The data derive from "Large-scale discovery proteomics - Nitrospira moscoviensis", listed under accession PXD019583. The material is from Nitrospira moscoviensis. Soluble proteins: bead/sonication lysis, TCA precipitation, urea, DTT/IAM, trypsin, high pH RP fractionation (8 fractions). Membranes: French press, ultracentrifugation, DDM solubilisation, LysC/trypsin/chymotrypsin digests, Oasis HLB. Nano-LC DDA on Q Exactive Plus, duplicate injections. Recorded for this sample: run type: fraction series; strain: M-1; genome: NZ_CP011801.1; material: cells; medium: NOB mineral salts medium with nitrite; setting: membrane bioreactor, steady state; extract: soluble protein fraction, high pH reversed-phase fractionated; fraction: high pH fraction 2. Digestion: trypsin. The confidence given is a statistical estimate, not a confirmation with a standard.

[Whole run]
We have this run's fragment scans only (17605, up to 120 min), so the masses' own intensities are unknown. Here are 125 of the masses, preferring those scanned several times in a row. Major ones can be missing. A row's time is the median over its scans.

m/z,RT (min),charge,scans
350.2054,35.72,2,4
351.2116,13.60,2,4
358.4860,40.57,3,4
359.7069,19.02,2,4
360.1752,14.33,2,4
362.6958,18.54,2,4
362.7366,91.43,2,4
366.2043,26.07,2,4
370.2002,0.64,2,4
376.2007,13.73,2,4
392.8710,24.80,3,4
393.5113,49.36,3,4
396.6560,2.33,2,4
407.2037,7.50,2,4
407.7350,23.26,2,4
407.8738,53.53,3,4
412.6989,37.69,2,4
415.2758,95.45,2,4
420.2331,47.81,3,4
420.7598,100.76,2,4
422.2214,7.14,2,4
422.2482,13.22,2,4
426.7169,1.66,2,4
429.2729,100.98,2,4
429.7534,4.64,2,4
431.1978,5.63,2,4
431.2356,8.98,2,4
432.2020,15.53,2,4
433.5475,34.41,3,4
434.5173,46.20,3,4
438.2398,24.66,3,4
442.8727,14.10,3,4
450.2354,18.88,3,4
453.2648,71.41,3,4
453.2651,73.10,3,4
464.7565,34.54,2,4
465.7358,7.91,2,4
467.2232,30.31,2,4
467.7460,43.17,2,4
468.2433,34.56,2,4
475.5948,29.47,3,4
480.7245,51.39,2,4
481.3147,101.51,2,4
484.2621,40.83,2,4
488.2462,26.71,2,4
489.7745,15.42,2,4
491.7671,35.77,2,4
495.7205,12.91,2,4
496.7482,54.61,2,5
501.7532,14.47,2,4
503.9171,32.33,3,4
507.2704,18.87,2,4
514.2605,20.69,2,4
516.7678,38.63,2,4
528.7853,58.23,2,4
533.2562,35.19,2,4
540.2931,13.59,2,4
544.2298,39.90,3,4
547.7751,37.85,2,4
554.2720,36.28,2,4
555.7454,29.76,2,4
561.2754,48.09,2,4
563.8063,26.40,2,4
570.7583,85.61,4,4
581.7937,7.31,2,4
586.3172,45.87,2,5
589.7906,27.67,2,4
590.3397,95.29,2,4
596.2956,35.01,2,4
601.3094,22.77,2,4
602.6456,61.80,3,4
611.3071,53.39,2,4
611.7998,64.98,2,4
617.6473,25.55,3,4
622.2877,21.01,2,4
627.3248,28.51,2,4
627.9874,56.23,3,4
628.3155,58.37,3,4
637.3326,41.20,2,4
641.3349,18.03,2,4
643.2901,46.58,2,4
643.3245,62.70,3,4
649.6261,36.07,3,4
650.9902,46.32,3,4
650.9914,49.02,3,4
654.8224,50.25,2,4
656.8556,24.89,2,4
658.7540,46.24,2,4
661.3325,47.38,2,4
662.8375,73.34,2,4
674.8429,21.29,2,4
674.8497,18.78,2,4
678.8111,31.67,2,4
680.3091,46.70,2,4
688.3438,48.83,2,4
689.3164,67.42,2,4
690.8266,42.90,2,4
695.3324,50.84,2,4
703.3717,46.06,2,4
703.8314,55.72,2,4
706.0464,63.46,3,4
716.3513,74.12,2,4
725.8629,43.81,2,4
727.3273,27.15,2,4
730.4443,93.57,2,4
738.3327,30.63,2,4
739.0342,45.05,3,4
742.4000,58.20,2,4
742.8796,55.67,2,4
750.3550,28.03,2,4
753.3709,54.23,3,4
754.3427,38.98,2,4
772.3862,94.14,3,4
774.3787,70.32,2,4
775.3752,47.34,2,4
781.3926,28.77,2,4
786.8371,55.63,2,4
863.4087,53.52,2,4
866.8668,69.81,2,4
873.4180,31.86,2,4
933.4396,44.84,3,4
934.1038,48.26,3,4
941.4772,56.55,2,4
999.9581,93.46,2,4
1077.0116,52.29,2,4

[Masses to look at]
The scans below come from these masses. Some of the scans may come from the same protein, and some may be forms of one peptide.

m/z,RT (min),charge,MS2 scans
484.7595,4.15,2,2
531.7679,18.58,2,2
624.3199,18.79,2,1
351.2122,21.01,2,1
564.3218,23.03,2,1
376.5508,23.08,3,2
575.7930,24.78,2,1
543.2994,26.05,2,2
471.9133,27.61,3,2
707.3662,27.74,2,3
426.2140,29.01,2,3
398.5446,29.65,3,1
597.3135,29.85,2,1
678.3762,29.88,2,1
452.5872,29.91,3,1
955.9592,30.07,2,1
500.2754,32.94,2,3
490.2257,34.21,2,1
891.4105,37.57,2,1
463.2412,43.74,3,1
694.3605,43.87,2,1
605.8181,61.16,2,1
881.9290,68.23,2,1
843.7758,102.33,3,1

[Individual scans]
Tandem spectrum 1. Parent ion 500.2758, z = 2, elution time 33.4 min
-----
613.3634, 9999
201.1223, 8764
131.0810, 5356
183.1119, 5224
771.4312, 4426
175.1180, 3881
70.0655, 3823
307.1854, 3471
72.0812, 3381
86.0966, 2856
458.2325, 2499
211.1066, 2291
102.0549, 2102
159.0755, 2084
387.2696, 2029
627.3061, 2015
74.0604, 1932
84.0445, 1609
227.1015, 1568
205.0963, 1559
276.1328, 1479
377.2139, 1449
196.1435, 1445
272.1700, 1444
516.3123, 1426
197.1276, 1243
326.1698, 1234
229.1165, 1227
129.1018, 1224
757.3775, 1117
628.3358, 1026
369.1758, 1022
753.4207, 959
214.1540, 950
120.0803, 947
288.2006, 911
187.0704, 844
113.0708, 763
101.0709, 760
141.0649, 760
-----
Peptide call: EVGTPEVLR (confidence 99%)
Protein: Bifunctional uridylyltransferase/uridylyl-removing enzyme (glnD, A0A0K2GAR8)
Matched peaks: immonium P 70.0655; immonium V 72.0812; immonium T 74.0604; immonium E-H2O 84.0445; immonium L/I 86.0966; a1 102.0549; GT-CO internal 131.0810; GT-H2O internal 141.0649; GT internal 159.0755; y1 175.1180; a2 201.1223; b2-H2O 211.1066; PE internal 227.1015; b2 229.1165; y2 288.2006; y5²⁺ 307.1854; PEV internal 326.1698; b4-H2O 369.1758; y7-H2O²⁺ 377.2139; y3 387.2696; y4 516.3123; y5 613.3634; y7-H2O 753.4207; y7 771.4312

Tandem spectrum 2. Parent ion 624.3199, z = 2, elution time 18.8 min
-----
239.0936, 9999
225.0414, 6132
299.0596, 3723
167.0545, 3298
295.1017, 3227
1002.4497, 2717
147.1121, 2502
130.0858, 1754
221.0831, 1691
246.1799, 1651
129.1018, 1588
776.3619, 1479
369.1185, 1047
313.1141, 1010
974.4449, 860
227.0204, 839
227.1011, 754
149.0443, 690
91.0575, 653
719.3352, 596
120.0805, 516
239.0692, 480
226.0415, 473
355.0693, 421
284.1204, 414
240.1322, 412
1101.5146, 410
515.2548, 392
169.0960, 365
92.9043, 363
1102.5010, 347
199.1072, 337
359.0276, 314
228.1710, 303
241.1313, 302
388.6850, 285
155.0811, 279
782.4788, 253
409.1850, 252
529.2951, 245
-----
Peptide call: TRQEGFGPEVK (confidence 99%)
Protein: Glutamyl-tRNA(Gln) amidotransferase subunit A (gatA, A0A0K2GG32)
Matched peaks: immonium F 120.0805; y1-H2O 129.1018; y1-NH3 130.0858; y1 147.1121; y2-H2O 228.1710; b2-NH3 241.1313; y2 246.1799; GPE internal 284.1204; b7²⁺ 388.6850; b4 515.2548; y5 529.2951; b6 719.3352; b7 776.3619; b9 1002.4497; b10 1101.5146

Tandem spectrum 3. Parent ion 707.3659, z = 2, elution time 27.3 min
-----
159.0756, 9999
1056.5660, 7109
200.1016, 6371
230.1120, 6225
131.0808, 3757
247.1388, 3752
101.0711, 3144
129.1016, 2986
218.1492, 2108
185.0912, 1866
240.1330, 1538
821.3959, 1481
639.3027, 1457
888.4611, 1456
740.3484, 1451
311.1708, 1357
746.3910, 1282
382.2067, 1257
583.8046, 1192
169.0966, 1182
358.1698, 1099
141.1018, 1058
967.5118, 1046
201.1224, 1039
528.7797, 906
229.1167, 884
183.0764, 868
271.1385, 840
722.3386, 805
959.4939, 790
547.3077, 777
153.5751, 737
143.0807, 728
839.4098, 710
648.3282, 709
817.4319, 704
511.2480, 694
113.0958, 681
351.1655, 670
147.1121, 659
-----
Peptide call: SAAQPAAAAQETVKA (confidence 99%)
Protein: Large ribosomal subunit protein bL19 (rplS, A0A0K2GG95)
Matched peaks: immonium Q 101.0711; a2 131.0808; PA-CO internal 141.1018; AA internal 143.0807; b2 159.0756; PA internal 169.0966; AQ internal 200.1016; y2-NH3 201.1224; y2 218.1492; b3 230.1120; PAA internal 240.1330; AAQ internal 271.1385; PAAA internal 311.1708; b4 358.1698; PAAAA internal 382.2067; y11²⁺ 528.7797; y5 547.3077; y12-H2O²⁺ 583.8046; b9-NH3 722.3386; y7 746.3910; y8 817.4319; y9 888.4611; y10 959.4939; y11 1056.5660

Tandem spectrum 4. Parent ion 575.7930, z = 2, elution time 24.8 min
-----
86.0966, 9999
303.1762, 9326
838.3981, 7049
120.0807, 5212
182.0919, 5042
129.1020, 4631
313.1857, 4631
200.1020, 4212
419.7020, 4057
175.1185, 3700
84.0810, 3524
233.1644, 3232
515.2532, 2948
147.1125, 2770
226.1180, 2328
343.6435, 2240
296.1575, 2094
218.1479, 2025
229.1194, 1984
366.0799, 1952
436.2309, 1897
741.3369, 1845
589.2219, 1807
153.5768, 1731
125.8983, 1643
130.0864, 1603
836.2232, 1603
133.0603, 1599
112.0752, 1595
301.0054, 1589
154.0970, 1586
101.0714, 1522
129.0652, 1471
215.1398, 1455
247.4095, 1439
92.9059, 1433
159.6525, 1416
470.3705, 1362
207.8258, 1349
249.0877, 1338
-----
Peptide call: QALPPEPDQR (confidence 99%)
Protein: Putative Zn-dependent peptidase, M16 family (NITMOv2_4176, A0A0K2GHZ8)
Matched peaks: immonium L/I 86.0966; a1 101.0714; y1 175.1185; b2-H2O 182.0919; b2 200.1020; b3-NH3 296.1575; y2 303.1762; b3 313.1857; y7²⁺ 419.7020; y4 515.2532; y7 838.3981

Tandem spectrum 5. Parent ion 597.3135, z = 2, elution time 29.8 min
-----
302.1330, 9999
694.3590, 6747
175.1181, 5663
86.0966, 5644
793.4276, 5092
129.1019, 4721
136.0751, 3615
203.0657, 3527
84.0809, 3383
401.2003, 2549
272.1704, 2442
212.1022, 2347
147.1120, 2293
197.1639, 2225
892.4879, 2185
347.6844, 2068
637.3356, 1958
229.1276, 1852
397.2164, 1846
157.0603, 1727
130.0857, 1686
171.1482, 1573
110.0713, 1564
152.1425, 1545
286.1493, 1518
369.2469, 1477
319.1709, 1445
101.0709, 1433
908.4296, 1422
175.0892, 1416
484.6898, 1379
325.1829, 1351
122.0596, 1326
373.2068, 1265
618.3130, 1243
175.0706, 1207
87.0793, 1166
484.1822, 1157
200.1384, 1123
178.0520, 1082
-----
Peptide call: SDVVVGPHLDR (confidence 99%)
Protein: Uncharacterized protein (NITMOv2_0781, A0A0K2G9D2)
Matched peaks: immonium L/I 86.0966; immonium H 110.0713; a2 175.0706; y1 175.1181; b2 203.0657; b3 302.1330; y5²⁺ 319.1709; y6²⁺ 347.6844; a4 373.2068; y7²⁺ 397.2164; b4 401.2003; y5 637.3356; y6 694.3590; y7 793.4276; y8 892.4879

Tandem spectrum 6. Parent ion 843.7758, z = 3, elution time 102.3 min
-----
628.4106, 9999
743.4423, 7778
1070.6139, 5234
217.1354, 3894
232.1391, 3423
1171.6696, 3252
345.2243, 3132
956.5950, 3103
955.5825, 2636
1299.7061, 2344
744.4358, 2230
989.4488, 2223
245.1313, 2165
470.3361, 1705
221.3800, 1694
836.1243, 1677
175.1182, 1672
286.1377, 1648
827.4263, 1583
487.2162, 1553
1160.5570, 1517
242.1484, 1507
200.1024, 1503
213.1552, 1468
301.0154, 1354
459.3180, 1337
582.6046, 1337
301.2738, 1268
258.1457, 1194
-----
Peptide call: LMEGASGTEIVAAQTDLVDGLIIGR (confidence 90%)
Protein: Bifunctional uridylyltransferase/uridylyl-removing enzyme (glnD, A0A0K2GAR8)
Matched peaks: y1 175.1182; AQ internal 200.1024; a2 217.1354; y2 232.1391; VAA internal 242.1484; b2 245.1313; DGL internal 286.1377; y3 345.2243; y6 628.4106; y7 743.4423; y9 955.5825; b10 989.4488; y10 1070.6139; y11 1171.6696; y12 1299.7061

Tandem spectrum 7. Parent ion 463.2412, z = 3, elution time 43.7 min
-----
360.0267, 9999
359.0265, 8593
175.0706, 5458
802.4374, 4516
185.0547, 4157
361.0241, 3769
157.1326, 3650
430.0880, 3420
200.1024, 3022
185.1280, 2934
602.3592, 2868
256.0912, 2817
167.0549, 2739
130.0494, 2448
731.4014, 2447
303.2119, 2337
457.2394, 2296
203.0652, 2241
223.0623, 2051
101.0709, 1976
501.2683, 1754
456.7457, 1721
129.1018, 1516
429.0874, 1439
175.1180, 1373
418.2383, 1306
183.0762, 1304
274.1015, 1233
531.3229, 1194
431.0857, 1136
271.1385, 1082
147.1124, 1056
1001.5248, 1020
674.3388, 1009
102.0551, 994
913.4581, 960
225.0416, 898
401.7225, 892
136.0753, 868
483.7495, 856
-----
Peptide call: DSALAQAEALDRK (confidence 99%)
Protein: Glutamyl-tRNA(Gln) amidotransferase subunit A (gatA, A0A0K2GG32)
Matched peaks: immonium Q 101.0709; immonium E 102.0551; y1-H2O 129.1018; y1 147.1124; AL-CO internal 157.1326; a2 175.0706; b2-H2O 185.0547; AL internal 185.1280; AQ internal 200.1024; b2 203.0652; b3-H2O 256.0912; AQA internal 271.1385; b3 274.1015; y2 303.2119; y7²⁺ 401.7225; y3 418.2383; y8-H2O²⁺ 456.7457; prec-H2O³⁺ 457.2394; y9²⁺ 501.2683; y4 531.3229; y5 602.3592; y6 731.4014; y7 802.4374; y9 1001.5248

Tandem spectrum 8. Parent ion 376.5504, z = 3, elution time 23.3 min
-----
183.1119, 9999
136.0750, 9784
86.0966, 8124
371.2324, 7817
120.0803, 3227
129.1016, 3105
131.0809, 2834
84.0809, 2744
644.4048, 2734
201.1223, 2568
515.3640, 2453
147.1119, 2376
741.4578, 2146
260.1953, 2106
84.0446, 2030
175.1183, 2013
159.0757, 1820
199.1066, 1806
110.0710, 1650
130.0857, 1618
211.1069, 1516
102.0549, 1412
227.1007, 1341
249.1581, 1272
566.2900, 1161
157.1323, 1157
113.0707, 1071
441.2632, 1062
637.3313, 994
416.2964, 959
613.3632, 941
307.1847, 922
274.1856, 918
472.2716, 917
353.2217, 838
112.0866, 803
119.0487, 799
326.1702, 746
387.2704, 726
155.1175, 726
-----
Against scan 1, the neutral mass is about 128.09 Da heavier. Shifted by that mass, divided by the ion's charge: scan 1's y2 to 416.2964 (y3 here), y3 to 515.3640 (y4 here), y4 to 644.4048 (y5 here), y5 to 741.4578 (y6 here), y5²⁺ to 371.2324 (y6²⁺ here).
Peptide call: EVGTPEVLRK (confidence 99%)
Protein: Bifunctional uridylyltransferase/uridylyl-removing enzyme (glnD, A0A0K2GAR8)
Matched peaks: immonium E-H2O 84.0446; immonium K-NH3 84.0809; immonium L/I 86.0966; a1 102.0549; immonium R-NH3 112.0866; y1-H2O 129.1016; y1-NH3 130.0857; y1 147.1119; a2 201.1223; b2-H2O 211.1069; PEV internal 326.1702; y6²⁺ 371.2324; y3 416.2964; y8-H2O²⁺ 441.2632; y4 515.3640; y5 644.4048; y6 741.4578

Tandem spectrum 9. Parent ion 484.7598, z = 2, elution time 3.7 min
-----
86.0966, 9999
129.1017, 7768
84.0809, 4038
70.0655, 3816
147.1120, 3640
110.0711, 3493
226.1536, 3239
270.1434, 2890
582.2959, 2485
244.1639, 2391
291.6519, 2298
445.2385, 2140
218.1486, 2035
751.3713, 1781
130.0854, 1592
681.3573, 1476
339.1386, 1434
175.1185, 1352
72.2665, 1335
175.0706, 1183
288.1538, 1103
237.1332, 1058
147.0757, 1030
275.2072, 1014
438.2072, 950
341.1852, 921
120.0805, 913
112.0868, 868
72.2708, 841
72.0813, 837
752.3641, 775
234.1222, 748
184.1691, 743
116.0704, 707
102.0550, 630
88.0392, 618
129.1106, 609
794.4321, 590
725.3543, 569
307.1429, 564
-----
Peptide call: SSIVHGGSPK (confidence 99%)
Protein: Uncharacterized protein (NITMOv2_0781, A0A0K2G9D2)
Matched peaks: immonium P 70.0655; immonium V 72.0813; immonium K-NH3 84.0809; immonium L/I 86.0966; immonium H 110.0711; y1-H2O 129.1017; y1-NH3 130.0854; a2 147.0757; y1 147.1120; b2 175.0706; y2-H2O 226.1536; VH internal 237.1332; y2 244.1639; b3-H2O 270.1434; b3 288.1538; y6²⁺ 291.6519; HGGS internal 339.1386; y7²⁺ 341.1852; y5 445.2385; y6 582.2959; y7 681.3573; b8 725.3543

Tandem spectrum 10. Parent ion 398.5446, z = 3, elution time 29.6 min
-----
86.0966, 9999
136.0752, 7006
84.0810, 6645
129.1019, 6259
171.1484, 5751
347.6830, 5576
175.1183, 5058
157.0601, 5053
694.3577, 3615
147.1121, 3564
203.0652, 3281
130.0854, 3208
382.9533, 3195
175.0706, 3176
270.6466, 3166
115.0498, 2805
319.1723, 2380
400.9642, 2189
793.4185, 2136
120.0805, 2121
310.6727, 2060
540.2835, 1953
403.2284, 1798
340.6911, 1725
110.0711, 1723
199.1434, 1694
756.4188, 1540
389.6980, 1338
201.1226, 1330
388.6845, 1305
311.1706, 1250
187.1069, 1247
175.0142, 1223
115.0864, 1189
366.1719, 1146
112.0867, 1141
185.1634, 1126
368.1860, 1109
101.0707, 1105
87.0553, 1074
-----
The same neutral mass as scan 5, at another charge and at about the same time. Recurring here: that scan's b2, y1, y5²⁺, y6, y6²⁺ and y7.
Peptide call: SDVVVGPHLDR (confidence 99%)
Protein: Uncharacterized protein (NITMOv2_0781, A0A0K2G9D2)
Matched peaks: immonium L/I 86.0966; immonium H 110.0711; immonium R-NH3 112.0867; a2 175.0706; y1 175.1183; b2 203.0652; y4²⁺ 270.6466; y5²⁺ 319.1723; y6²⁺ 347.6830; HLD internal 366.1719; y3 403.2284; y4 540.2835; y6 694.3577; y7 793.4185

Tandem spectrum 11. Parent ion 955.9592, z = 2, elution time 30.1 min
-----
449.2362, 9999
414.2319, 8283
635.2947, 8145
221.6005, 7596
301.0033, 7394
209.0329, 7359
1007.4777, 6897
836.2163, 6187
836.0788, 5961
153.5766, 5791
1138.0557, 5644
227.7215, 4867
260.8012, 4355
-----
Peptide call: KVADSDSTVMIQGESGTGK picked at isotope +1 (confidence 60%)
Protein: Acetoacetate metabolism regulatory protein AtoC (atoC, A0A0K2GCK2), if the peptide is right
Matched peaks: b4 414.2319; y5 449.2362; y7 635.2947; y10 1007.4777

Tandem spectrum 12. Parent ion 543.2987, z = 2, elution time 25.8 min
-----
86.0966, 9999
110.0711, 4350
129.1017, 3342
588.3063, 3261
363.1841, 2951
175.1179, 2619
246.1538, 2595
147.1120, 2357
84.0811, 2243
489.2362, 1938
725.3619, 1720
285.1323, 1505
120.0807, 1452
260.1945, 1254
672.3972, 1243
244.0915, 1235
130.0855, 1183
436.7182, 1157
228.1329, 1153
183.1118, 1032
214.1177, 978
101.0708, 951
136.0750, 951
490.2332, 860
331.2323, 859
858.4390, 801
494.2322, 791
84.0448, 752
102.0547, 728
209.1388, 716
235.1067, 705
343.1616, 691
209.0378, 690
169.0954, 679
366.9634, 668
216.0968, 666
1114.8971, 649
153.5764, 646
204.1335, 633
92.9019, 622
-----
Peptide call: LNDAAQAAALK (confidence 99%)
Protein: Zinc-ribbon domain-containing protein (NITMOv2_0398, A0A0K2G7I2)
Matched peaks: immonium Q-NH3 84.0448; immonium K-NH3 84.0811; immonium L/I 86.0966; immonium Q 101.0708; y1-H2O 129.1017; y1-NH3 130.0855; y1 147.1120; AAA internal 214.1177; b2 228.1329; y2 260.1945; y3 331.2323; b3 343.1616; y7 672.3972

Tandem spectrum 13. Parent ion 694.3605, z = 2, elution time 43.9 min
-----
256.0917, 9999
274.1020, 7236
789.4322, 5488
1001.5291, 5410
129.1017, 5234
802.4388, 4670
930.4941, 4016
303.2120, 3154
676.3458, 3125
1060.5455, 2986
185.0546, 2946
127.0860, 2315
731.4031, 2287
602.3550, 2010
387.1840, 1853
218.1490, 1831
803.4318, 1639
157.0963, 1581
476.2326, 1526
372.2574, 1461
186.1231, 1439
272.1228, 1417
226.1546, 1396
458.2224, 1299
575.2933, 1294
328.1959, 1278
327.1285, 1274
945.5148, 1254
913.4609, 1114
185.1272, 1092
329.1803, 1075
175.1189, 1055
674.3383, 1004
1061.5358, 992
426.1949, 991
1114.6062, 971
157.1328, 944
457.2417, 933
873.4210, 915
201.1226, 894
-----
Same neutral mass as scan 7, in a different charge state and at about the same time. Shared peaks include scan 7's b3, y2, y5, y6, y7 and y9.
Peptide call: DSALAQAEALDRK (confidence 99%)
Protein: Glutamyl-tRNA(Gln) amidotransferase subunit A (gatA, A0A0K2GG32)
Matched peaks: y1-H2O 129.1017; AL-CO internal 157.1328; b2-H2O 185.0546; AL internal 185.1272; b3-H2O 256.0917; AEA internal 272.1228; b3 274.1020; y2 303.2120; b4 387.1840; y8-NH3²⁺ 457.2417; b5 458.2224; y5 602.3550; y6 731.4031; y7 802.4388; y8-NH3 913.4609; y8 930.4941; y9 1001.5291; y10 1114.6062

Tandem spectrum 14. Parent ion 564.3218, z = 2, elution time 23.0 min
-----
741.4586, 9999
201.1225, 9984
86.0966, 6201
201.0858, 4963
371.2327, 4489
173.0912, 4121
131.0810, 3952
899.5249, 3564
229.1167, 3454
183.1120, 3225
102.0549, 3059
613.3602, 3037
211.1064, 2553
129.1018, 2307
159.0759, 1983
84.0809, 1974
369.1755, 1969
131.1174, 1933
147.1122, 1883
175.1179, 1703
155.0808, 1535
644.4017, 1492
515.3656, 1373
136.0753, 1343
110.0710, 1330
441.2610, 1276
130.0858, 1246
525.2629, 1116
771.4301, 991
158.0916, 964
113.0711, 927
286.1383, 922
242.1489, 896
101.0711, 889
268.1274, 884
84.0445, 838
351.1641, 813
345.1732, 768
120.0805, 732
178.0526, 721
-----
The same neutral mass as scan 8, at another charge and at about the same time. Shared peaks include scan 8's y1, y4, y5, y6 and y6²⁺.
Peptide call: EVGTPEVLRK (confidence 99%)
Protein: Bifunctional uridylyltransferase/uridylyl-removing enzyme (glnD, A0A0K2GAR8)
Matched peaks: immonium E-H2O 84.0445; immonium K-NH3 84.0809; immonium L/I 86.0966; a1 102.0549; y1-H2O 129.1018; y1-NH3 130.0858; GT-CO internal 131.0810; y1 147.1122; GT internal 159.0759; a2 201.1225; b2-H2O 211.1064; b2 229.1167; b3-H2O 268.1274; b3 286.1383; b4-H2O 369.1755; y6²⁺ 371.2327; y8-H2O²⁺ 441.2610; y4 515.3656; y5 644.4017; y6 741.4586; y8 899.5249

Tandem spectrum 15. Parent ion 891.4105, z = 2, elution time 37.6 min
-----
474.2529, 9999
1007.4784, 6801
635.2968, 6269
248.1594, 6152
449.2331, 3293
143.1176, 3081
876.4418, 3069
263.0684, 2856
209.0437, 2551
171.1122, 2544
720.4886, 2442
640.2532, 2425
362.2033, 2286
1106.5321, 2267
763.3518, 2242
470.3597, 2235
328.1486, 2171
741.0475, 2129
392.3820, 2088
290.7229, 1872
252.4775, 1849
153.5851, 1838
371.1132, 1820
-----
Peptide call: VADSDSTVMIQGESGTGK (confidence 90%)
Protein: Acetoacetate metabolism regulatory protein AtoC (atoC, A0A0K2GCK2)
Matched peaks: a2 143.1176; b2 171.1122; y4 362.2033; y5 449.2331; y7 635.2968; y8 763.3518; y9 876.4418; y10 1007.4784; y11 1106.5321

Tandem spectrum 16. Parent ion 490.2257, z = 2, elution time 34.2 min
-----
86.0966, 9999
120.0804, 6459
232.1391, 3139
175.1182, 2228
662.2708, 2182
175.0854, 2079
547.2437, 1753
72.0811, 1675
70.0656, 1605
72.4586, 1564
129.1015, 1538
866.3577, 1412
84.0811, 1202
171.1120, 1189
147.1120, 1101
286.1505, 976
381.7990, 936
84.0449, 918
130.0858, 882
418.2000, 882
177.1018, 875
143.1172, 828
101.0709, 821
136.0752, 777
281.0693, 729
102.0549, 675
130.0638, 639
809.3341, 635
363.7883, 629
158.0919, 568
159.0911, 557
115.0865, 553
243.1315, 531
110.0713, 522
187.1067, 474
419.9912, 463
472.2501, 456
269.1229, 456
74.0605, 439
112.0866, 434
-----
Peptide call: LGFDEADGR (confidence 99%)
Protein: Bifunctional uridylyltransferase/uridylyl-removing enzyme (glnD, A0A0K2GAR8)
Matched peaks: immonium E-H2O 84.0449; immonium L/I 86.0966; immonium E 102.0549; immonium R-NH3 112.0866; immonium F 120.0804; a2 143.1172; y1-NH3 158.0919; b2 171.1120; y1 175.1182; y2 232.1391; y4 418.2000; y5 547.2437; y6 662.2708; y7 809.3341; y8 866.3577

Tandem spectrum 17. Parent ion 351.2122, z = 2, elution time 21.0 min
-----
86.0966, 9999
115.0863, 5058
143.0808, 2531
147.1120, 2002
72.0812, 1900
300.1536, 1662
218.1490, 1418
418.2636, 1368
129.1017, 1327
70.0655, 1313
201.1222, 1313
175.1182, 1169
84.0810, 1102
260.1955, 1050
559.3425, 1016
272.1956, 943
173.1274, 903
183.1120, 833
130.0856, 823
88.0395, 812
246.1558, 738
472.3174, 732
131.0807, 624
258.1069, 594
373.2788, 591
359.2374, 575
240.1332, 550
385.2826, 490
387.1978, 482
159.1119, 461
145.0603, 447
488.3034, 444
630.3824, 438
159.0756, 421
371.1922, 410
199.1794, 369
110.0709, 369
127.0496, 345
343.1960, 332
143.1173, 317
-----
Peptide call: AAADLLK (confidence 98%)
Protein: Citrate synthase (gltA, A0A0K2GD35)
Matched peaks: immonium K-NH3 84.0810; immonium L/I 86.0966; immonium D 88.0395; a2 115.0863; y1-H2O 129.1017; y1-NH3 130.0856; b2 143.0808; y1 147.1120; AAD internal 258.1069; y2 260.1955; ADL internal 300.1536; AADL internal 371.1922; y3 373.2788; y4 488.3034; y5 559.3425; y6 630.3824

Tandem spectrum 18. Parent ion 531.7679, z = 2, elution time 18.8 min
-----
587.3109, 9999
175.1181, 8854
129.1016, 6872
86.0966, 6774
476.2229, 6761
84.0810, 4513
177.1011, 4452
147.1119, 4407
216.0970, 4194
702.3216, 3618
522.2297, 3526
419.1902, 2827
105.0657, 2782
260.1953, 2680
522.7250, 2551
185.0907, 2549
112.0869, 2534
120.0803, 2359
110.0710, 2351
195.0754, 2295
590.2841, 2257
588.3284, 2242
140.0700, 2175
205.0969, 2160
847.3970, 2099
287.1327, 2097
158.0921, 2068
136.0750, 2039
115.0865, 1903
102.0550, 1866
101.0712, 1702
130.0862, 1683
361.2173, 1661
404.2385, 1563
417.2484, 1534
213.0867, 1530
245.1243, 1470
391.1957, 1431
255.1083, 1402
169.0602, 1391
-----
Peptide call: GFRDPEVSR (confidence 98%)
Protein: Bifunctional uridylyltransferase/uridylyl-removing enzyme (glnD, A0A0K2GAR8)
Matched peaks: immonium E 102.0550; immonium R-NH3 112.0869; immonium F 120.0803; y1-NH3 158.0921; y1 175.1181; a2 177.1011; b2 205.0969; y2-NH3 245.1243; y3 361.2173; b4 476.2229; y5 587.3109; b6 702.3216

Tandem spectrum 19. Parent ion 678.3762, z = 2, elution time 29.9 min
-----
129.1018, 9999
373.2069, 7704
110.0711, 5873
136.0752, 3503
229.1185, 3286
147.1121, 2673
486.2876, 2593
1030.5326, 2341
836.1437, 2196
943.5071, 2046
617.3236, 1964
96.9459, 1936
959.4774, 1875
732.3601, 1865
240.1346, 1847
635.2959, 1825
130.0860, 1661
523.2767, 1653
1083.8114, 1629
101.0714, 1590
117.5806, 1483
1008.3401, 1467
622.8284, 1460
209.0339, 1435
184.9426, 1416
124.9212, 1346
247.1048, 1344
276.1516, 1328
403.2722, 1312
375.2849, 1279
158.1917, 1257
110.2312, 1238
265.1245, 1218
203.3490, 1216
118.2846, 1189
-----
Peptide call: KQGVLAASDLPEK (confidence 90%)
Protein: Acetoacetate metabolism regulatory protein AtoC (atoC, A0A0K2GCK2)
Matched peaks: immonium Q 101.0714; y1-H2O 129.1018; y1-NH3 130.0860; y1 147.1121; b2-NH3 240.1346; y2 276.1516; y3 373.2069; y4 486.2876; y9 943.5071

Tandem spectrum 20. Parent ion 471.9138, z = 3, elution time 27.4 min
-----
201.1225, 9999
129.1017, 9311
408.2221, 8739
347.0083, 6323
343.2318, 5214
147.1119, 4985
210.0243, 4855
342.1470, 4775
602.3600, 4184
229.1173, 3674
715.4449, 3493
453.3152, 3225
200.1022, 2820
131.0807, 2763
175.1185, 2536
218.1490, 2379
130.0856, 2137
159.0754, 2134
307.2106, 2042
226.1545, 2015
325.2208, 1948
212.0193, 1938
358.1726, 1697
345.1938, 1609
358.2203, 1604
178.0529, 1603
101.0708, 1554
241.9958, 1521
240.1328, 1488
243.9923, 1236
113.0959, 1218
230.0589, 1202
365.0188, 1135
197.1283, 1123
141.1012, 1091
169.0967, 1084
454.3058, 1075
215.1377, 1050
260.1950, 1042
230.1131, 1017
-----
The same neutral mass as scan 3, in a different charge state and at about the same time. Shared peaks include scan 3's b2, b3, b4 and y2.
Peptide call: SAAQPAAAAQETVKA (confidence 90%)
Protein: Large ribosomal subunit protein bL19 (rplS, A0A0K2GG95)
Matched peaks: immonium Q 101.0708; a2 131.0807; b2 159.0754; y2-NH3 201.1225; y2 218.1490; b3 230.1131; b4 358.1726

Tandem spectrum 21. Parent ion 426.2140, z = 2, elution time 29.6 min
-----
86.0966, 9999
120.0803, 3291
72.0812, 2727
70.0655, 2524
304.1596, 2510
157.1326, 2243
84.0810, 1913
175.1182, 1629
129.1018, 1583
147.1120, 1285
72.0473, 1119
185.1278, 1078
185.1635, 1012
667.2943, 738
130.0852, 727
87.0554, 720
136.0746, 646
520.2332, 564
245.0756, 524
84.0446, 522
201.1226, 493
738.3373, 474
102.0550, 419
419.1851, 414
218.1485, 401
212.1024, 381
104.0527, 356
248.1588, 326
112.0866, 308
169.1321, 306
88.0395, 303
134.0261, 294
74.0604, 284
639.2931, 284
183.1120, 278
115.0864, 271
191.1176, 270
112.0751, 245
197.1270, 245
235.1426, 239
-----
Peptide call: LAFTDER (confidence 99%)
Protein: Uncharacterized protein (NITMOv2_0781, A0A0K2G9D2)
Matched peaks: immonium T 74.0604; immonium E-H2O 84.0446; immonium L/I 86.0966; immonium D 88.0395; immonium E 102.0550; immonium R-NH3 112.0866; immonium F 120.0803; a2 157.1326; y1 175.1182; b2 185.1278; DE internal 245.0756; y2 304.1596; y3 419.1851; y4 520.2332; y5 667.2943; y6 738.3373

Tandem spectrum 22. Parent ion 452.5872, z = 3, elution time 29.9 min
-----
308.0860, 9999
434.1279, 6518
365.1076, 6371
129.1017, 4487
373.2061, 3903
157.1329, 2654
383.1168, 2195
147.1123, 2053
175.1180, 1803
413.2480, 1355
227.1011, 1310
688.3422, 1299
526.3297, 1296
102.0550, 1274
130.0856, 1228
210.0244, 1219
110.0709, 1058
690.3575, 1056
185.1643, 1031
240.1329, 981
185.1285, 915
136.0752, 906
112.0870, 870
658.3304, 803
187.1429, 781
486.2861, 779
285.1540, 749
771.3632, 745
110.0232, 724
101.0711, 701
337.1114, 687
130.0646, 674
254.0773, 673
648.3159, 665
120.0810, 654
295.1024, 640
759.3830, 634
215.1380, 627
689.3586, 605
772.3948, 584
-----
The same neutral mass as scan 19, in a different charge state and at about the same time. Recurring here: scan 19's y1, y3 and y4.
Peptide call: KQGVLAASDLPEK (confidence 99%)
Protein: Acetoacetate metabolism regulatory protein AtoC (atoC, A0A0K2GCK2)
Matched peaks: immonium Q 101.0711; immonium E 102.0550; b2-H2O²⁺ 120.0810; y1-H2O 129.1017; y2-NH3²⁺ 130.0646; y1-NH3 130.0856; y1 147.1123; b2-NH3 240.1329; QGV internal 285.1540; y3 373.2061; b4 413.2480; y4 486.2861; b5 526.3297; y6 688.3422; y7 759.3830

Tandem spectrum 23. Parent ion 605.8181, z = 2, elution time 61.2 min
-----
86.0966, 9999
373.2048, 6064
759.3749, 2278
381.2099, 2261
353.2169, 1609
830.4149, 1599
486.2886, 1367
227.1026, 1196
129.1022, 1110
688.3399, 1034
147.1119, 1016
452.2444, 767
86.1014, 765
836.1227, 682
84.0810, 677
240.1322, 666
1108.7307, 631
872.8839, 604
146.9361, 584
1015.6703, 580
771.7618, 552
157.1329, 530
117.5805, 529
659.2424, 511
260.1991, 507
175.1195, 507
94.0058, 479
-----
Against scan 19, the neutral mass is about 145.12 Da lighter. Shared peaks include scan 19's y1, y3 and y4.
Peptide call: [-17.0265]-QGVLAASDLPEK (confidence 99%)
Protein: Acetoacetate metabolism regulatory protein AtoC (atoC, A0A0K2GCK2)
Matched peaks: immonium K-NH3 84.0810; immonium L/I 86.0966; y1-H2O 129.1022; y1 147.1119; a3 240.1322; a4 353.2169; y3 373.2048; b4 381.2099; b5 452.2444; y4 486.2886; y6 688.3399; y7 759.3749; y8 830.4149

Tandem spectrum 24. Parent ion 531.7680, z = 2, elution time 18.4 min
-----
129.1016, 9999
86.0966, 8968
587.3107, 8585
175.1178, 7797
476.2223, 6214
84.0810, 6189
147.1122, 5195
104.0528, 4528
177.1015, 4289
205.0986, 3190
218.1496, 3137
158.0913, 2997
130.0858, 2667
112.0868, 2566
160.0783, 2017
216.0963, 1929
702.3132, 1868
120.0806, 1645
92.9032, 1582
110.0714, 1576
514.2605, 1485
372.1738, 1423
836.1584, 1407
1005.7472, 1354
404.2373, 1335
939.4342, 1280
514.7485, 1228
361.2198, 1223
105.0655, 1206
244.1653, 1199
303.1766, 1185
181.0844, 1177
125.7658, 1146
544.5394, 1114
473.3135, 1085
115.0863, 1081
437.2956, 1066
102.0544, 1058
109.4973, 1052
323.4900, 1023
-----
The same precursor as scan 18 and at about the same time. Shared peaks include scan 18's b2, b4, b6, y1, y3 and y5.
Peptide call: GFRDPEVSR (confidence 98%)
Protein: Bifunctional uridylyltransferase/uridylyl-removing enzyme (glnD, A0A0K2GAR8)
Matched peaks: immonium E 102.0544; immonium R-NH3 112.0868; immonium F 120.0806; y1-NH3 158.0913; y1 175.1178; a2 177.1015; b2 205.0986; y3 361.2198; b4 476.2223; y5 587.3107; b6 702.3132

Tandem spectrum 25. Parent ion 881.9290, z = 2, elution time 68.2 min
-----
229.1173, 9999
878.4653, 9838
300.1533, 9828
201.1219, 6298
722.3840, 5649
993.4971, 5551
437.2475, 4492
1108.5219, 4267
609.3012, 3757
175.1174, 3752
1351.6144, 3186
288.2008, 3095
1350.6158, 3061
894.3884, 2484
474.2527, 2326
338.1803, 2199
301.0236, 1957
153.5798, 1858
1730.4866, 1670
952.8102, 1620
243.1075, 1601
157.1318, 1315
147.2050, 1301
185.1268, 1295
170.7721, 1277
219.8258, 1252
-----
Peptide call: VEALNQDN[+0.9840]GVLGDVYR (confidence 99%)
Protein: Bifunctional uridylyltransferase/uridylyl-removing enzyme (glnD, A0A0K2GAR8)
Matched peaks: AL-CO internal 157.1318; y1 175.1174; AL internal 185.1268; a2 201.1219; b2 229.1173; NQ internal 243.1075; b3 300.1533; y2 338.1803; y3 437.2475; y5 609.3012; y6 722.3840; y8 878.4653; y9 993.4971; y10 1108.5219; y12 1350.6158; y12+i 1351.6144

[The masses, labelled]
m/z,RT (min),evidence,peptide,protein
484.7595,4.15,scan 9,SSIVHGGSPK,Uncharacterized protein (A0A0K2G9D2)
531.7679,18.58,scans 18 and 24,GFRDPEVSR,glnD
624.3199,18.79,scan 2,TRQEGFGPEVK,gatA
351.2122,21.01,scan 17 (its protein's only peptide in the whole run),AAADLLK,gltA (rests on one peptide)
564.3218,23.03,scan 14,EVGTPEVLRK,glnD
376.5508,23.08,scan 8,EVGTPEVLRK,glnD
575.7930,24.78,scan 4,QALPPEPDQR,"Putative Zn-dependent peptidase, M16 family (A0A0K2GHZ8)"
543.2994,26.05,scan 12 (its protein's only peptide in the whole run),LNDAAQAAALK,Zinc-ribbon domain-containing protein (A0A0K2G7I2) (rests on one peptide)
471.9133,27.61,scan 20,SAAQPAAAAQETVKA,rplS
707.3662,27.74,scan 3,SAAQPAAAAQETVKA,rplS
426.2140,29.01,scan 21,LAFTDER,Uncharacterized protein (A0A0K2G9D2)
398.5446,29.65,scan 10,SDVVVGPHLDR,Uncharacterized protein (A0A0K2G9D2)
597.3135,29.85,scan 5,SDVVVGPHLDR,Uncharacterized protein (A0A0K2G9D2)
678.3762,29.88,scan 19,KQGVLAASDLPEK,atoC
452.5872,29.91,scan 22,KQGVLAASDLPEK,atoC
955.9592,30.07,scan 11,KVADSDSTVMIQGESGTGK picked at isotope +1 (uncertain),"atoC, if the peptide is right"
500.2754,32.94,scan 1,EVGTPEVLR,glnD
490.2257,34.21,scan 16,LGFDEADGR,glnD
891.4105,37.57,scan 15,VADSDSTVMIQGESGTGK,atoC
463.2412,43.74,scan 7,DSALAQAEALDRK,gatA
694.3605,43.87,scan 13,DSALAQAEALDRK,gatA
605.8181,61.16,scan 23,[-17.0265]-QGVLAASDLPEK,atoC
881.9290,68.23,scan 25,VEALNQDN[+0.9840]GVLGDVYR,glnD
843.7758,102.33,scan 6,LMEGASGTEIVAAQTDLVDGLIIGR,glnD

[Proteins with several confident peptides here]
- Scans 1, 6, 8, 14, 16, 18, 24 and 25: 6 peptides of Bifunctional uridylyltransferase/uridylyl-removing enzyme (glnD, A0A0K2GAR8). These scans cover residues 32-56, 404-412, 471-486, 526-534 and 567-576 of its 891 residues.
- Scans 2, 7 and 13: 2 peptides of Glutamyl-tRNA(Gln) amidotransferase subunit A (gatA, A0A0K2GG32). These scans cover residues 49-61 and 347-357 of its 488 residues.
- Scans 5, 9, 10 and 21: 3 peptides of Uncharacterized protein (NITMOv2_0781, A0A0K2G9D2). These scans cover residues 92-102, 133-139 and 405-414 of its 470 residues.
- Scans 15, 19, 22 and 23: 3 peptides of Acetoacetate metabolism regulatory protein AtoC (atoC, A0A0K2GCK2). These scans cover residues 161-178 and 376-388 of its 470 residues. Scan 11 may belong here too.